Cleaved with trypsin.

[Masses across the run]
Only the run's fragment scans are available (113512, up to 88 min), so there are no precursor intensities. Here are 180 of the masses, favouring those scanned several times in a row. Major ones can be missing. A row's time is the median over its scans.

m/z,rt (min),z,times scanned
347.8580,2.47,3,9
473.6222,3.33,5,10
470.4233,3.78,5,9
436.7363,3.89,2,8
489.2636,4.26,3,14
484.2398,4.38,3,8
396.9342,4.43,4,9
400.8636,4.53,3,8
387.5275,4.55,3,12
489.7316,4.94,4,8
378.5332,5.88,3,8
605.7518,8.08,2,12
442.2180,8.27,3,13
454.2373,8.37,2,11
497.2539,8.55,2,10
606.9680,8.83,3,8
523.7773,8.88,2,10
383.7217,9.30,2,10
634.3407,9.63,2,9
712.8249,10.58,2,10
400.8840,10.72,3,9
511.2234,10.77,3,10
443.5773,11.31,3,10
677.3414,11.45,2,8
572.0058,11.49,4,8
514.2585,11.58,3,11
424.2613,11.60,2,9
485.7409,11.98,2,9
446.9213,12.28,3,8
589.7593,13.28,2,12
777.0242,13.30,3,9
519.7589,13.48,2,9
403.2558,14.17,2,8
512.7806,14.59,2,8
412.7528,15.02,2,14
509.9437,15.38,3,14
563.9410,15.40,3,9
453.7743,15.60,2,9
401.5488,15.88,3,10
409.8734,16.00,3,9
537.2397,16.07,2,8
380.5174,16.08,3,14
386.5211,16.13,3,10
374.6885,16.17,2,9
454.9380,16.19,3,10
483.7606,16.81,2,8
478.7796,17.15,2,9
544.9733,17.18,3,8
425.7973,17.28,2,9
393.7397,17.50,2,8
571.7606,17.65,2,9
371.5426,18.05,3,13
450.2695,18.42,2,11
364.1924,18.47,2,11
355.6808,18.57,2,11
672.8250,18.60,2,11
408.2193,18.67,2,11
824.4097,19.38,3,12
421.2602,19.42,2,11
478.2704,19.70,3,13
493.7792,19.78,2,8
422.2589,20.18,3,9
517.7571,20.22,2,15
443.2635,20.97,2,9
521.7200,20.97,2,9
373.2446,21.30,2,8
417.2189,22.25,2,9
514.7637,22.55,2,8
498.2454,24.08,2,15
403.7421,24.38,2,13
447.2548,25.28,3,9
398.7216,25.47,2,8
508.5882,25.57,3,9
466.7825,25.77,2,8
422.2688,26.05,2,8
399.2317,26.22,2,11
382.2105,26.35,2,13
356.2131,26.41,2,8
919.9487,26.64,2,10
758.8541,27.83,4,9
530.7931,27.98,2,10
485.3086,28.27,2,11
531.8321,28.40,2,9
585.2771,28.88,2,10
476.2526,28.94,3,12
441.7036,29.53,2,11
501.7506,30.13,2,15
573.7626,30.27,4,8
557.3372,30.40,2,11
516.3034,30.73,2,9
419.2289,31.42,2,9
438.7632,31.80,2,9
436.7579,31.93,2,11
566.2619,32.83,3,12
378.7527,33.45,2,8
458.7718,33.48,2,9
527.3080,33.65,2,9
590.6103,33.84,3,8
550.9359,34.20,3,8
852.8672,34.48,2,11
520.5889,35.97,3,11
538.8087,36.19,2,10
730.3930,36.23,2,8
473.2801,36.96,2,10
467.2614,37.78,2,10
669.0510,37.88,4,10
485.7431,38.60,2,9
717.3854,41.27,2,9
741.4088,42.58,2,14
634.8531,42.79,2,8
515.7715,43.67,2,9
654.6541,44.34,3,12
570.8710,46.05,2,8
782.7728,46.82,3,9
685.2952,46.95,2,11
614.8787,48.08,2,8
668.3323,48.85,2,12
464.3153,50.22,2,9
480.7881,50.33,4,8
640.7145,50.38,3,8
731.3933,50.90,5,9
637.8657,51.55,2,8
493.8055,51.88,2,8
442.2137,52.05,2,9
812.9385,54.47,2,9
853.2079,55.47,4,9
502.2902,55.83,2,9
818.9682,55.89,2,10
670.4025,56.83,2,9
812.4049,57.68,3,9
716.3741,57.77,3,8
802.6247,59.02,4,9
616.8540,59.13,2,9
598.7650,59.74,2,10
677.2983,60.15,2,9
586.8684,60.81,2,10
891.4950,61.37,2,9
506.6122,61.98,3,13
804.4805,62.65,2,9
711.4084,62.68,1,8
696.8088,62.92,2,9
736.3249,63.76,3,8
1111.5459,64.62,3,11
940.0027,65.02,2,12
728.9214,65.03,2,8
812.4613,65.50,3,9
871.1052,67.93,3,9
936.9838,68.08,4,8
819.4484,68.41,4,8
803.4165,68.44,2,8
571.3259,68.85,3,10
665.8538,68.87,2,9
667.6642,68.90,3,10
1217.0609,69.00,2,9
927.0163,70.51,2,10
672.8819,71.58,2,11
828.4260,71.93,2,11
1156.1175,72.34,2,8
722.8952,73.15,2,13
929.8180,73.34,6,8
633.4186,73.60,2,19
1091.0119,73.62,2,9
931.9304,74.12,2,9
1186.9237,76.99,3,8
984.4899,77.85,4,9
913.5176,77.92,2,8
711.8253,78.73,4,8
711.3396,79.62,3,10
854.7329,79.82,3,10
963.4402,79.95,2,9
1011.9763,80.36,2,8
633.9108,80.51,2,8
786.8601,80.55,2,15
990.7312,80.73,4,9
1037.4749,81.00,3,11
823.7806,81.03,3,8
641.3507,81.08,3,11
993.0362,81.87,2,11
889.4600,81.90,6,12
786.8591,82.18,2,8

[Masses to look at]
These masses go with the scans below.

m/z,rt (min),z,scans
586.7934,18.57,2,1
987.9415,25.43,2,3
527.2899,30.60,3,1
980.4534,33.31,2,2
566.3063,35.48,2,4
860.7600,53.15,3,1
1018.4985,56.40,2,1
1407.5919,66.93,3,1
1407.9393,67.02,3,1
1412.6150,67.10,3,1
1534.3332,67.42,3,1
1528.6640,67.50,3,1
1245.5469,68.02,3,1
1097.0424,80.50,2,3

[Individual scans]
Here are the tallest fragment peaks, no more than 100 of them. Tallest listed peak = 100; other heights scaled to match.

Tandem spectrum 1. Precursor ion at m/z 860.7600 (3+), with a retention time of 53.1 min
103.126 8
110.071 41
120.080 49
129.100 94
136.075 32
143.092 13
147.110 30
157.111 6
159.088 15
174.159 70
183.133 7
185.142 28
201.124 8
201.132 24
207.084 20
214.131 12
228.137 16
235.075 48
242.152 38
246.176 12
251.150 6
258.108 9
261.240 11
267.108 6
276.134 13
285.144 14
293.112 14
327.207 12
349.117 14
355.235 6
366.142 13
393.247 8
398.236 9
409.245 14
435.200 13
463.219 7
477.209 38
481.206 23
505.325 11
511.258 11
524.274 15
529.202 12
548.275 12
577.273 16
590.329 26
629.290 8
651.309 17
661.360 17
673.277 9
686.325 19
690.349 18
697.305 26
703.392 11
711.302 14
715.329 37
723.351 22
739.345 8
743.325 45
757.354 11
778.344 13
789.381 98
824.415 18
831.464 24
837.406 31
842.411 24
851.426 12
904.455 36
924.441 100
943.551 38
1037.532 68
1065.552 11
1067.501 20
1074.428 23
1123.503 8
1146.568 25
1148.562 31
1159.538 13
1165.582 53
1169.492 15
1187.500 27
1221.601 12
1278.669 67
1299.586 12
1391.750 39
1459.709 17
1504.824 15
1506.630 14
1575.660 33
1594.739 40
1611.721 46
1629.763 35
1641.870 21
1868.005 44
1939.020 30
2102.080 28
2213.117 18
What each peak is:
| m/z | ion |
|---|---|
| 110.07 | imm(H) |
| 136.08 | imm(Y) |
| 147.11 | y1 |
| 235.08 | b2 |
| 349.12 | b3 |
| 355.24 | int ILQ |
| 409.25 | y3 |
| 435.20 | int APEH |
| 477.21 | int NQYA |
| 524.27 | y4 |
| 529.20 | b9-NH3^2 |
| 590.33 | int PEHLI |
| 837.41 | y7 |
| 924.44 | y8 |
| 1037.53 | y9 |
| 1074.43 | b9 |
| 1148.56 | y10-NH3 |
| 1165.58 | y10 |
| 1169.49 | b10-H2O |
| 1187.50 | b10 |
| 1278.67 | y11 |
| 1391.75 | y12 |
| 1504.82 | y13 |
| 1641.87 | y14 |
| 1868.01 | y16 |
| 1939.02 | y17 |
| 2102.08 | y18 |
| 2213.12 | y19-NH3 |
Possible identities:
1. M[+15.9949]SNQYAPEHLILQISNAQDYVK as its M+2 isotope: secure

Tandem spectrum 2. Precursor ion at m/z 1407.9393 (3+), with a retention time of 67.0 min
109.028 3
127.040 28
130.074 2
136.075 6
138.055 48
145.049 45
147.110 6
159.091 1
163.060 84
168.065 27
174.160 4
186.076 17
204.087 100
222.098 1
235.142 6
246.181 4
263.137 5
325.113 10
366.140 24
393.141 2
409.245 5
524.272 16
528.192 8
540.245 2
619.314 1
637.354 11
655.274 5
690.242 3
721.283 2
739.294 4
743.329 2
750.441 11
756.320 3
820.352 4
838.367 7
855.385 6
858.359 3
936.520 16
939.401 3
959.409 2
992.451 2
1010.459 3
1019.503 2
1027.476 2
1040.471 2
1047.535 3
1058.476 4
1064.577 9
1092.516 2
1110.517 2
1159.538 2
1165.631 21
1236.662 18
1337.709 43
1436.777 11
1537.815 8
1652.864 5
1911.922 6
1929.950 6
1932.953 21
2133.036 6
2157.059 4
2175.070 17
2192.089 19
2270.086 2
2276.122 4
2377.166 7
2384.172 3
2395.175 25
What each peak is:
| m/z | ion |
|---|---|
| 136.08 | imm(Y) |
| 138.06 | HexNAc fragment oxonium |
| 147.11 | y1 |
| 159.09 | imm(W) |
| 168.07 | HexNAc-2H2O oxonium |
| 186.08 | HexNAc-H2O oxonium |
| 204.09 | HexNAc oxonium |
| 235.14 | a2 |
| 246.18 | y2 |
| 263.14 | b2 |
| 366.14 | HexHexNAc oxonium |
| 393.14 | int YND |
| 409.25 | y3 |
| 524.27 | y4 |
| 528.19 | Hex2HexNAc oxonium |
| 540.25 | b4 |
| 637.35 | y5 |
| 655.27 | b5 |
| 739.29 | b6-NH3 |
| 750.44 | y6 |
| 756.32 | b6 |
| 838.37 | b7-NH3 |
| 855.39 | b7 |
| 936.52 | y7 |
| 939.40 | b8-NH3 |
| 1010.46 | b9-NH3 |
| 1027.48 | b9 |
| 1064.58 | y8 |
| 1110.52 | b10-H2O |
| 1165.63 | y9 |
| 1236.66 | y10 |
| 1337.71 | y11 |
| 1436.78 | y12 |
| 1537.82 | y13 |
| 1652.86 | y14 |
| 1929.95 | y16 |
| 2192.09 | Y0 |
| 2395.18 | Y1 |
Possible identities:
1. YVYNDTVTATQWLIDYVK with an N-glycan of about 2029 Da, composition not settled, taking the precursor as the M+1 isotope peak: probable

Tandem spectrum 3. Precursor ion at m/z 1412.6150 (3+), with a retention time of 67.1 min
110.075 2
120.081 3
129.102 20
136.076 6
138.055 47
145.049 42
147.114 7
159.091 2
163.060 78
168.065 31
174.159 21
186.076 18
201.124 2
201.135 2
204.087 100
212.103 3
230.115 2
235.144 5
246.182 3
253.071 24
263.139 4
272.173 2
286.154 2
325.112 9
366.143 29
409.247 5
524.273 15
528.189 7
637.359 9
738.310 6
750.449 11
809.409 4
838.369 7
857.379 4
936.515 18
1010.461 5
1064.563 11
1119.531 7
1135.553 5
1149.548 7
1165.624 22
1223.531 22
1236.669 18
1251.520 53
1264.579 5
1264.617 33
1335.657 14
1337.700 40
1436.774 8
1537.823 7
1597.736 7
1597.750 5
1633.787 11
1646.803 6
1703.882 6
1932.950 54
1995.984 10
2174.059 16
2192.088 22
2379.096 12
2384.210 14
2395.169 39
What each peak is:
| m/z | ion |
|---|---|
| 129.10 | y1-H2O |
| 136.08 | imm(Y) |
| 138.06 | HexNAc fragment oxonium |
| 147.11 | y1 |
| 159.09 | imm(W) |
| 168.07 | HexNAc-2H2O oxonium |
| 186.08 | HexNAc-H2O oxonium |
| 201.12 | int TV |
| 204.09 | HexNAc oxonium |
| 212.10 | int TQ-H2O |
| 230.12 | int TQ |
| 235.14 | a2 |
| 246.18 | y2 |
| 263.14 | b2 |
| 366.14 | HexHexNAc oxonium |
| 409.25 | y3 |
| 524.27 | y4 |
| 528.19 | Hex2HexNAc oxonium |
| 637.36 | y5 |
| 738.31 | b6-H2O |
| 750.45 | y6 |
| 838.37 | b7-NH3 |
| 936.52 | y7 |
| 1010.46 | b9-NH3 |
| 1064.56 | y8 |
| 1165.62 | y9 |
| 1236.67 | y10 |
| 1337.70 | y11 |
| 1436.77 | y12 |
| 1537.82 | y13 |
| 2192.09 | Y0 |
| 2395.17 | Y1 |
Possible identities:
1. YVYNDTVTATQWLIDYVK plus an N-glycan near 2044 Da; its composition is open: probable

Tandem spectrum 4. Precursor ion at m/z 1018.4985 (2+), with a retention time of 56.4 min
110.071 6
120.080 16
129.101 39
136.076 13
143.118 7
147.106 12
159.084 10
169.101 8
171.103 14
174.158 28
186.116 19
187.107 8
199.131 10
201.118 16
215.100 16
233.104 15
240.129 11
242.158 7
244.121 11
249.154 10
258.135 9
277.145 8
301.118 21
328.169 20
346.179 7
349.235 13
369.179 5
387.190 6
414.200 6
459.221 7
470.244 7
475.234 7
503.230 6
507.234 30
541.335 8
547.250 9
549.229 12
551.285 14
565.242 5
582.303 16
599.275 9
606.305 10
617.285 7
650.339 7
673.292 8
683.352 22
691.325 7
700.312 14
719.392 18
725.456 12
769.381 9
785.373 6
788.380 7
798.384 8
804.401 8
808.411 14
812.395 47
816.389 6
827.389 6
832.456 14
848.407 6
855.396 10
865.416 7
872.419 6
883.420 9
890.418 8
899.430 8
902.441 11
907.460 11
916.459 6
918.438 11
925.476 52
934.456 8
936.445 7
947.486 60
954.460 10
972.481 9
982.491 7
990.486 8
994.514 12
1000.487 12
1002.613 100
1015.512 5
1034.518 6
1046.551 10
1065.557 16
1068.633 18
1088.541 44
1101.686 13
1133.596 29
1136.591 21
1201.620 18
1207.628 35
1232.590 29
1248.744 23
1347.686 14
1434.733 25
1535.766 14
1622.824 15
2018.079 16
What each peak is:
| m/z | ion |
|---|---|
| 301.12 | b3 |
| 414.20 | b4 |
| 507.23 | y5 |
| 606.31 | y6 |
| 719.39 | y7 |
| 832.46 | y8 |
| 916.46 | y18-H2O^2 |
| 925.48 | y18^2 |
| 1046.55 | y10 |
| 1133.60 | y11 |
| 1347.69 | y13 |
| 1434.73 | y14 |
| 1535.77 | y15 |
| 1622.82 | y16 |
Possible identities:
1. DANLSTSDVSDVILVGGMSR: secure
Probable co-eluting peptide: QTGATASGIFVPPPIAAPAIR, 2+, precursor 1018.07. Ions: b5 459.22, y10 1002.61, y11 1101.69, y12 1248.74

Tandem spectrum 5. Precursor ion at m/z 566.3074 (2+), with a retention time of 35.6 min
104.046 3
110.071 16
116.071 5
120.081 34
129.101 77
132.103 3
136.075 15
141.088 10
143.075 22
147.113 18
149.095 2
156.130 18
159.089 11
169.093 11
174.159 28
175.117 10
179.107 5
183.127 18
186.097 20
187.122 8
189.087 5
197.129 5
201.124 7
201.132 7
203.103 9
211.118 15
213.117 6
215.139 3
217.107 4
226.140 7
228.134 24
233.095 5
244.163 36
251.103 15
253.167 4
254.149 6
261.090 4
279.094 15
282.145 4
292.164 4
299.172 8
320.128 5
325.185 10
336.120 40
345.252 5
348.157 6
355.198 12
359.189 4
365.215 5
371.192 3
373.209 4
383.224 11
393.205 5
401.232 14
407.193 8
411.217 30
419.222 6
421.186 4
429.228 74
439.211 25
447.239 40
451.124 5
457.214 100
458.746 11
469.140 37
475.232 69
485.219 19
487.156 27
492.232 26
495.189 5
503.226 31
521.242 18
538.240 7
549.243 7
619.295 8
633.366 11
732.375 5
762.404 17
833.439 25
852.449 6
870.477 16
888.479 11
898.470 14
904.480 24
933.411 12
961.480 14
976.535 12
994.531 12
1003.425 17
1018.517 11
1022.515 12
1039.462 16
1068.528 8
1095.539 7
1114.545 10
What each peak is:
| m/z | ion |
|---|---|
| 120.08 | imm(F) |
| 129.10 | y1-H2O |
| 147.11 | y1 |
| 228.13 | b2 |
| 244.16 | y2 |
| 282.15 | b3-NH3 |
| 299.17 | b3 |
| 355.20 | y3-H2O |
| 373.21 | y3 |
| 633.37 | y5 |
| 762.40 | y6 |
| 833.44 | y7 |
| 904.48 | y8 |
| 1018.52 | y9 |
Possible identities:
1. LNAAEFIEPK: secure

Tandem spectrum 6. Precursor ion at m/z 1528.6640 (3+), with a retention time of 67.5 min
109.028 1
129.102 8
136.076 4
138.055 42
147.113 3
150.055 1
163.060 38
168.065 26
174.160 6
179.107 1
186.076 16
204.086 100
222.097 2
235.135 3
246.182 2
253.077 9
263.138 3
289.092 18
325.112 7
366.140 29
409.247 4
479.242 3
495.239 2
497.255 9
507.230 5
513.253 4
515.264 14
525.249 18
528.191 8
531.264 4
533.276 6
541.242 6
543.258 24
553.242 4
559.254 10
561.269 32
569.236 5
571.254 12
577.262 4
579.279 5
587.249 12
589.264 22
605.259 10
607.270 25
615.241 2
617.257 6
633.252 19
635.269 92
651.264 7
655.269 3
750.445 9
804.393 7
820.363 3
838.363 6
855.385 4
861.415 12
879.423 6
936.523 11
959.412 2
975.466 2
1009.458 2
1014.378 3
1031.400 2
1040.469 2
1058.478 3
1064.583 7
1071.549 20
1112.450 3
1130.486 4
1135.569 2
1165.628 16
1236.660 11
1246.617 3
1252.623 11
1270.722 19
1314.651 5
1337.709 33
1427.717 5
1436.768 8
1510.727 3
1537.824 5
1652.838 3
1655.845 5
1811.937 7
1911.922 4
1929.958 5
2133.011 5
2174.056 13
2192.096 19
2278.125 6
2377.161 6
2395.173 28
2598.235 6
What each peak is:
| m/z | ion |
|---|---|
| 129.10 | y1-H2O |
| 136.08 | imm(Y) |
| 138.06 | HexNAc fragment oxonium |
| 147.11 | y1 |
| 168.07 | HexNAc-2H2O oxonium |
| 186.08 | HexNAc-H2O oxonium |
| 204.09 | HexNAc oxonium |
| 246.18 | y2 |
| 263.14 | b2 |
| 366.14 | HexHexNAc oxonium |
| 409.25 | y3 |
| 528.19 | Hex2HexNAc oxonium |
| 655.27 | b5 |
| 750.45 | y6 |
| 838.36 | b7-NH3 |
| 855.39 | b7 |
| 936.52 | y7 |
| 1009.46 | b9-H2O |
| 1064.58 | y8 |
| 1165.63 | y9 |
| 1236.66 | y10 |
| 1337.71 | y11 |
| 1436.77 | y12 |
| 1537.82 | y13 |
| 1652.84 | y14 |
| 1911.92 | y16-H2O |
| 1929.96 | y16 |
| 2192.10 | Y0 |
| 2395.17 | Y1 |
| 2598.24 | Y2 |
Possible identities:
1. YVYNDTVTATQWLIDYVK plus an N-glycan near 2392 Da; its composition is open: probable

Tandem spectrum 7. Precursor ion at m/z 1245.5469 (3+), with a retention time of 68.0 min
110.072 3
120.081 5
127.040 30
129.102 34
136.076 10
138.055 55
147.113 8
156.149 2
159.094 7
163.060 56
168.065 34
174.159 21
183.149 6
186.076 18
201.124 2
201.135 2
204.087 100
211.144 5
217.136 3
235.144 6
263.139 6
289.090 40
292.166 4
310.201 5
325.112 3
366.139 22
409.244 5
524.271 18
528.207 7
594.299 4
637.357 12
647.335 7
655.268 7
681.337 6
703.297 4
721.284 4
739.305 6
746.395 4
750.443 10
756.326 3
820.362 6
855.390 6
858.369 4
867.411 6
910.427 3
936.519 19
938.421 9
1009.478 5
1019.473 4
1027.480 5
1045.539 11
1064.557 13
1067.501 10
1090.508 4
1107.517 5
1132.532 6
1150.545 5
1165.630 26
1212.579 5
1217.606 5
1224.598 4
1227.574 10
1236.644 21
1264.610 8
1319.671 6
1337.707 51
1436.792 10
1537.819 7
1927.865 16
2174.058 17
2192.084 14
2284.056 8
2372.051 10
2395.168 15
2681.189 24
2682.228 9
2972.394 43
What each peak is:
| m/z | ion |
|---|---|
| 129.10 | y1-H2O |
| 136.08 | imm(Y) |
| 138.06 | HexNAc fragment oxonium |
| 147.11 | y1 |
| 159.09 | imm(W) |
| 168.07 | HexNAc-2H2O oxonium |
| 186.08 | HexNAc-H2O oxonium |
| 201.12 | int TV |
| 204.09 | HexNAc oxonium |
| 235.14 | a2 |
| 263.14 | b2 |
| 366.14 | HexHexNAc oxonium |
| 409.24 | y3 |
| 524.27 | y4 |
| 637.36 | y5 |
| 655.27 | b5 |
| 739.31 | b6-NH3 |
| 750.44 | y6 |
| 756.33 | b6 |
| 855.39 | b7 |
| 936.52 | y7 |
| 938.42 | b8-H2O |
| 1009.48 | b9-H2O |
| 1027.48 | b9 |
| 1064.56 | y8 |
| 1165.63 | y9 |
| 1236.64 | y10 |
| 1337.71 | y11 |
| 1436.79 | y12 |
| 1537.82 | y13 |
| 2192.08 | Y0 |
| 2395.17 | Y1 |
Possible identities:
1. YVYN[+1540.5285]DTVTATQWLIDYVK as its M+2 isotope: probable

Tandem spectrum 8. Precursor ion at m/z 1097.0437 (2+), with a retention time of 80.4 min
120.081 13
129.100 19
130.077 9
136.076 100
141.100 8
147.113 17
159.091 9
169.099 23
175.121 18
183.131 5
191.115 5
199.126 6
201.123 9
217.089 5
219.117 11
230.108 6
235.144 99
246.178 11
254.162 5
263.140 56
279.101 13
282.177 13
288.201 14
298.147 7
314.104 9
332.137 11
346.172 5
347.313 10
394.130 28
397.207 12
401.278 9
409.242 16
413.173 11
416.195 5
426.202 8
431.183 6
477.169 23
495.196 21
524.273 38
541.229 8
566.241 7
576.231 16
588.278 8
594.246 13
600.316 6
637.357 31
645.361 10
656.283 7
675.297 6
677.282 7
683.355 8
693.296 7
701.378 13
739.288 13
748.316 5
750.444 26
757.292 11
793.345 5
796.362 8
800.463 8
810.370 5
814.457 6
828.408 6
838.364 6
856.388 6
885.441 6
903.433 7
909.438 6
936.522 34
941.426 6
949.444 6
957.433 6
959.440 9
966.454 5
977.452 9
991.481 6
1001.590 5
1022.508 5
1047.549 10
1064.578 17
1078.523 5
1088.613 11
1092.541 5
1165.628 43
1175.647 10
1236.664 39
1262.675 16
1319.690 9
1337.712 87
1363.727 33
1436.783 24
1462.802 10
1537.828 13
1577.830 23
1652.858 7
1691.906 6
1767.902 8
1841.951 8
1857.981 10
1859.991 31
What each peak is:
| m/z | ion |
|---|---|
| 136.08 | imm(Y) |
| 147.11 | y1 |
| 159.09 | imm(W) |
| 201.12 | int TV |
| 235.14 | a2 |
| 263.14 | b2 |
| 409.24 | y3 |
| 416.20 | int TQW |
| 426.20 | b3 |
| 524.27 | y4 |
| 541.23 | b4 |
| 637.36 | y5 |
| 739.29 | b6-H2O |
| 750.44 | y6 |
| 838.36 | b7-H2O |
| 936.52 | y7 |
| 957.43 | b8 |
| 1047.55 | y8-NH3 |
| 1064.58 | y8 |
| 1165.63 | y9 |
| 1236.66 | y10 |
| 1319.69 | y11-H2O |
| 1337.71 | y11 |
| 1436.78 | y12 |
| 1537.83 | y13 |
| 1652.86 | y14 |
| 1767.90 | y15 |
Possible identities:
1. YVYN[+0.9840]DTVTATQWLIDYVK: secure

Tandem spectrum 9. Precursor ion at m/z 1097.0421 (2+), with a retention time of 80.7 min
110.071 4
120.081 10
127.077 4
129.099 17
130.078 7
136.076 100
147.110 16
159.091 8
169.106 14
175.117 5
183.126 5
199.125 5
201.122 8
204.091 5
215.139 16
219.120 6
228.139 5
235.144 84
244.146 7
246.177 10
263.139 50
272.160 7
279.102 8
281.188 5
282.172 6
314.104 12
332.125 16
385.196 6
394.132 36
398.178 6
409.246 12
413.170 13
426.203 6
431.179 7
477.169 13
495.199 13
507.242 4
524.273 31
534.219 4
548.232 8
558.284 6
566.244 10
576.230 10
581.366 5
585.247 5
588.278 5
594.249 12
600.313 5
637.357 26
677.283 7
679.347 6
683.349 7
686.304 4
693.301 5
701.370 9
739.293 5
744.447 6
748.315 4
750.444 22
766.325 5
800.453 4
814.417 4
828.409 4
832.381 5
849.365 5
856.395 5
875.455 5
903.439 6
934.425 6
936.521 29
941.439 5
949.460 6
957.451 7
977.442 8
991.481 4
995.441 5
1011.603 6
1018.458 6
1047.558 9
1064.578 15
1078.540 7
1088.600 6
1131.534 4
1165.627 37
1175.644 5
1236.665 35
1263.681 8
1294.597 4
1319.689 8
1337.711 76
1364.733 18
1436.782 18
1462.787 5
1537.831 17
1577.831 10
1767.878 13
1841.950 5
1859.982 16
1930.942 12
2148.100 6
Same precursor as scan 8 and at about the same time. Shared peaks include scan 8's y7, y8, y9, y10, y11, y12, y13 and y15.
What each peak is:
| m/z | ion |
|---|---|
| 136.08 | imm(Y) |
| 159.09 | imm(W) |
| 201.12 | int TV |
| 235.14 | a2 |
| 263.14 | b2 |
| 272.16 | int VTA |
| 409.25 | y3 |
| 426.20 | b3 |
| 431.18 | int N[+0.9840]DTV |
| 507.24 | y4-NH3 |
| 524.27 | y4 |
| 637.36 | y5 |
| 739.29 | b6-H2O |
| 750.44 | y6 |
| 936.52 | y7 |
| 1047.56 | y8-NH3 |
| 1064.58 | y8 |
| 1165.63 | y9 |
| 1236.67 | y10 |
| 1337.71 | y11 |
| 1436.78 | y12 |
| 1537.83 | y13 |
| 1767.88 | y15 |
| 1930.94 | y16 |
Possible identities:
1. YVYN[+0.9840]DTVTATQWLIDYVK: secure

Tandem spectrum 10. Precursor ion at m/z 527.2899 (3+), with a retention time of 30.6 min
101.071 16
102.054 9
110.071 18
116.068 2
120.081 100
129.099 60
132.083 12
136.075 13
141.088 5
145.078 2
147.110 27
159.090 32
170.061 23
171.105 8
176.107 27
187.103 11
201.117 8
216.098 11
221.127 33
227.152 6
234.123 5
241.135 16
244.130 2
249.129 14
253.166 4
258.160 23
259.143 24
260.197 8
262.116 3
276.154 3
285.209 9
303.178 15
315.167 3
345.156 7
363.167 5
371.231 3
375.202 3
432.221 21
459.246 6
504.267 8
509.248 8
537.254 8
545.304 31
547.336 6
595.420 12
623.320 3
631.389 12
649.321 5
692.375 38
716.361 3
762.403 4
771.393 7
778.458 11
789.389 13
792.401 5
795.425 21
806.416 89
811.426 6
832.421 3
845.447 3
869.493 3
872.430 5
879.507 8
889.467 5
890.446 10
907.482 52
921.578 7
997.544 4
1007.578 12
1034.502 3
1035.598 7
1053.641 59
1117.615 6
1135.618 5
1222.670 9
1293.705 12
What each peak is:
| m/z | ion |
|---|---|
| 101.07 | imm(Q) |
| 102.05 | imm(E) |
| 136.08 | imm(Y) |
| 147.11 | y1 |
| 159.09 | imm(W) |
| 258.16 | a2 |
| 260.20 | y2 |
| 371.23 | y3-H2O |
| 504.27 | y4 |
| 795.43 | y6 |
| 1007.58 | y8 |
| 1222.67 | y10 |
| 1293.71 | y11 |
Possible identities:
1. WVASQVLYKDELK as its M+1 isotope: probable

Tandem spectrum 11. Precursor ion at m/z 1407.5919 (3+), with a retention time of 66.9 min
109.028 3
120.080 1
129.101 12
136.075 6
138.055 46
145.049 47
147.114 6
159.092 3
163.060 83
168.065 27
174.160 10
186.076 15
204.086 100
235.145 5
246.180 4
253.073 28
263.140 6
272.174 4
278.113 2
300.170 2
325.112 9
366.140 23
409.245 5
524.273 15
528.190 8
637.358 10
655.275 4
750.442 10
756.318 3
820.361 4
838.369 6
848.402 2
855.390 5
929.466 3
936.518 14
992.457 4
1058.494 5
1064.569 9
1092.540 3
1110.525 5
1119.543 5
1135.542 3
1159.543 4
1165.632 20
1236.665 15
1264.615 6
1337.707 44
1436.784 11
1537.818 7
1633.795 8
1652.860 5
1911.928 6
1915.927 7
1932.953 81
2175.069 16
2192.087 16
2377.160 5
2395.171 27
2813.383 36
What each peak is:
| m/z | ion |
|---|---|
| 129.10 | y1-H2O |
| 136.08 | imm(Y) |
| 138.06 | HexNAc fragment oxonium |
| 147.11 | y1 |
| 159.09 | imm(W) |
| 168.07 | HexNAc-2H2O oxonium |
| 186.08 | HexNAc-H2O oxonium |
| 204.09 | HexNAc oxonium |
| 235.15 | a2 |
| 246.18 | y2 |
| 263.14 | b2 |
| 272.17 | int WL-CO |
| 278.11 | int YN |
| 300.17 | int WL |
| 366.14 | HexHexNAc oxonium |
| 409.25 | y3 |
| 524.27 | y4 |
| 528.19 | Hex2HexNAc oxonium |
| 637.36 | y5 |
| 655.28 | b5 |
| 750.44 | y6 |
| 756.32 | b6 |
| 838.37 | b7-NH3 |
| 855.39 | b7 |
| 936.52 | y7 |
| 1064.57 | y8 |
| 1110.53 | b10-H2O |
| 1165.63 | y9 |
| 1236.67 | y10 |
| 1337.71 | y11 |
| 1436.78 | y12 |
| 1537.82 | y13 |
| 1652.86 | y14 |
| 2192.09 | Y0 |
| 2395.17 | Y1 |
Possible identities:
1. YVYN[+2026.6870]DTVTATQWLIDYVK as its M+2 isotope: probable

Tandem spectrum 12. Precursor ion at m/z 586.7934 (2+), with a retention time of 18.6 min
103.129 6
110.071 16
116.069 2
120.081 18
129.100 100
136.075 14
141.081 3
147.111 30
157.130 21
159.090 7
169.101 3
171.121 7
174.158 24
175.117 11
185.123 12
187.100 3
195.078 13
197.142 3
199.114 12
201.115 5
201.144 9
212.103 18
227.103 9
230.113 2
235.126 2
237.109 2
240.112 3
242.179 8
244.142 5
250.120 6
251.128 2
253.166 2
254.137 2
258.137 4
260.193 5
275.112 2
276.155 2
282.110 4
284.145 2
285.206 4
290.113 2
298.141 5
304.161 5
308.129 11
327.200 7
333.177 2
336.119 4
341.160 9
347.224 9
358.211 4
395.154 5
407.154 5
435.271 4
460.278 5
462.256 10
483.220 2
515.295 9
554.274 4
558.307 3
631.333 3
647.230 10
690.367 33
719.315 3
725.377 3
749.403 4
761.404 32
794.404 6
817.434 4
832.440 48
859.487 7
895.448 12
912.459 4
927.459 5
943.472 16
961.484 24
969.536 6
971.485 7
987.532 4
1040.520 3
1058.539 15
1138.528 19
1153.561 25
What each peak is:
| m/z | ion |
|---|---|
| 147.11 | y1 |
| 195.08 | b2-NH3 |
| 212.10 | b2 |
| 298.14 | int PEA |
| 395.15 | b4-NH3 |
| 462.26 | y4 |
| 483.22 | b5 |
| 690.37 | y6 |
| 761.40 | y7 |
| 832.44 | y8 |
| 943.47 | y9-H2O |
| 961.48 | y9 |
| 1040.52 | y10-H2O |
| 1058.54 | y10 |
Possible identities:
1. NPEAALDDSLK: secure

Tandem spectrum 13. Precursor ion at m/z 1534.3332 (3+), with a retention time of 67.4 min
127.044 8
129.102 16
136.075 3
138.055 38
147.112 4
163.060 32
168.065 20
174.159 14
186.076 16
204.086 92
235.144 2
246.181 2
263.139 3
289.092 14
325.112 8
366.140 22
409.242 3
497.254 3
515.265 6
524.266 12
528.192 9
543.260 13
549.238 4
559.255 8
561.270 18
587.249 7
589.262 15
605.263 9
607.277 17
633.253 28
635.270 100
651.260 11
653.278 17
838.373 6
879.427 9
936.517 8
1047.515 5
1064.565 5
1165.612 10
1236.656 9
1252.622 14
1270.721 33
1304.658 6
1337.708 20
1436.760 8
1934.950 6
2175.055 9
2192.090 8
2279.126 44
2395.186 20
What each peak is:
| m/z | ion |
|---|---|
| 129.10 | y1-H2O |
| 136.08 | imm(Y) |
| 138.06 | HexNAc fragment oxonium |
| 147.11 | y1 |
| 168.07 | HexNAc-2H2O oxonium |
| 186.08 | HexNAc-H2O oxonium |
| 204.09 | HexNAc oxonium |
| 235.14 | a2 |
| 246.18 | y2 |
| 263.14 | b2 |
| 366.14 | HexHexNAc oxonium |
| 409.24 | y3 |
| 524.27 | y4 |
| 528.19 | Hex2HexNAc oxonium |
| 838.37 | b7-NH3 |
| 936.52 | y7 |
| 1064.57 | y8 |
| 1165.61 | y9 |
| 1236.66 | y10 |
| 1337.71 | y11 |
| 1436.76 | y12 |
| 2192.09 | Y0 |
| 2395.19 | Y1 |
Possible identities:
1. YVYNDTVTATQWLIDYVK plus an N-glycan near 2409 Da; its composition is open: probable

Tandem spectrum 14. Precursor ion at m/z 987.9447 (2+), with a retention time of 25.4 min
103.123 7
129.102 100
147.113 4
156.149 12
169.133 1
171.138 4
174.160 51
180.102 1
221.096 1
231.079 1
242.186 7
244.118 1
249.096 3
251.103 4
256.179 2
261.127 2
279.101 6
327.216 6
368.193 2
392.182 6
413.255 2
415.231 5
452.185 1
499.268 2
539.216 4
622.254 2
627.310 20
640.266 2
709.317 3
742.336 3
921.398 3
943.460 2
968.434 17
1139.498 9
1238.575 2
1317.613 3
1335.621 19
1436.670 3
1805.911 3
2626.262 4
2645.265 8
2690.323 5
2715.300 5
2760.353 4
What each peak is:
| m/z | ion |
|---|---|
| 129.10 | y1-H2O |
| 147.11 | y1 |
| 251.10 | a2 |
| 279.10 | b2 |
| 368.19 | int PVGN |
| 392.18 | b3 |
| 415.23 | y4 |
| 539.22 | b4 |
| 622.25 | b5-H2O |
| 627.31 | y6 |
| 640.27 | b5 |
| 742.34 | y7 |
| 943.46 | b9-CH4SO |
| 968.43 | y9 |
| 1139.50 | y11 |
| 1238.58 | y12 |
| 1317.61 | y13-H2O |
| 1335.62 | y13 |
| 1436.67 | y14 |
Possible identities:
1. DYIM[+15.9949]TPVGNPEDPDGPNK: secure

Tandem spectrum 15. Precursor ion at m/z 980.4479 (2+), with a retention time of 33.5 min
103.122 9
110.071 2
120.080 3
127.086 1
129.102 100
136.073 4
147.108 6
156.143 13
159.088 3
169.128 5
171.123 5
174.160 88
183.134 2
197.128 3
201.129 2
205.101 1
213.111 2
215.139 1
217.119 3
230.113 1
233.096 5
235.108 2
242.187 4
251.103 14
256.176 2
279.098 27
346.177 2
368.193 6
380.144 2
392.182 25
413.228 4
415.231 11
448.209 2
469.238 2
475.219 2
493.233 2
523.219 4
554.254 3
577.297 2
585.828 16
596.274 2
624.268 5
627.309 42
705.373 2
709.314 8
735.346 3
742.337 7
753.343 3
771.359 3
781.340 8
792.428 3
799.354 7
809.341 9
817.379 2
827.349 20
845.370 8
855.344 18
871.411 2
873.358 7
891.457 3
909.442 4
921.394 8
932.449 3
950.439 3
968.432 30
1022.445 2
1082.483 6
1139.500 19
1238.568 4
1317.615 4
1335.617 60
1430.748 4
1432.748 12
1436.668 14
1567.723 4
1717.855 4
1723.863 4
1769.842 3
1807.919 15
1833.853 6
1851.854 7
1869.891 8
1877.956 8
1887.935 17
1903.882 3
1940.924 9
What each peak is:
| m/z | ion |
|---|---|
| 129.10 | y1-H2O |
| 251.10 | a2 |
| 279.10 | b2 |
| 368.19 | int PVGN |
| 392.18 | b3 |
| 415.23 | y4 |
| 523.22 | b4 |
| 596.27 | a5 |
| 624.27 | b5 |
| 627.31 | y6 |
| 742.34 | y7 |
| 968.43 | y9 |
| 1082.48 | y10 |
| 1139.50 | y11 |
| 1238.57 | y12 |
| 1317.62 | y13-H2O |
| 1335.62 | y13 |
| 1436.67 | y14 |
| 1567.72 | y15 |
Possible identities:
1. DYIMTPVGNPEDPDGPNK as its M+1 isotope: secure

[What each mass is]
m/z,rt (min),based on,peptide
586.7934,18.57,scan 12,NPEAALDDSLK
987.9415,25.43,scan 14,DYIM[+15.9949]TPVGNPEDPDGPNK
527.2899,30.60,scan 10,WVASQVLYKDELK as its M+1 isotope
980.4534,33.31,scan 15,DYIMTPVGNPEDPDGPNK as its M+1 isotope
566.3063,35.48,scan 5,LNAAEFIEPK
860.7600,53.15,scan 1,M[+15.9949]SNQYAPEHLILQISNAQDYVK as its M+2 isotope
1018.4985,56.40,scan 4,DANLSTSDVSDVILVGGMSR
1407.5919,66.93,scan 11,YVYN[+2026.6870]DTVTATQWLIDYVK as its M+2 isotope
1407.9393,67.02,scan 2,"YVYNDTVTATQWLIDYVK, glycosylated (about 2029 Da of glycan, composition uncertain), taking the precursor as the M+1 isotope peak"
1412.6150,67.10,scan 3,"YVYNDTVTATQWLIDYVK with an N-glycan of about 2044 Da, composition not settled"
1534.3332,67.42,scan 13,"YVYNDTVTATQWLIDYVK with an N-glycan of about 2409 Da, composition not settled"
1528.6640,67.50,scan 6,"YVYNDTVTATQWLIDYVK, glycosylated (about 2392 Da of glycan, composition uncertain)"
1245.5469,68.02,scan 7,YVYN[+1540.5285]DTVTATQWLIDYVK as its M+2 isotope
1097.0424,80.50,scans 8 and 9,YVYN[+0.9840]DTVTATQWLIDYVK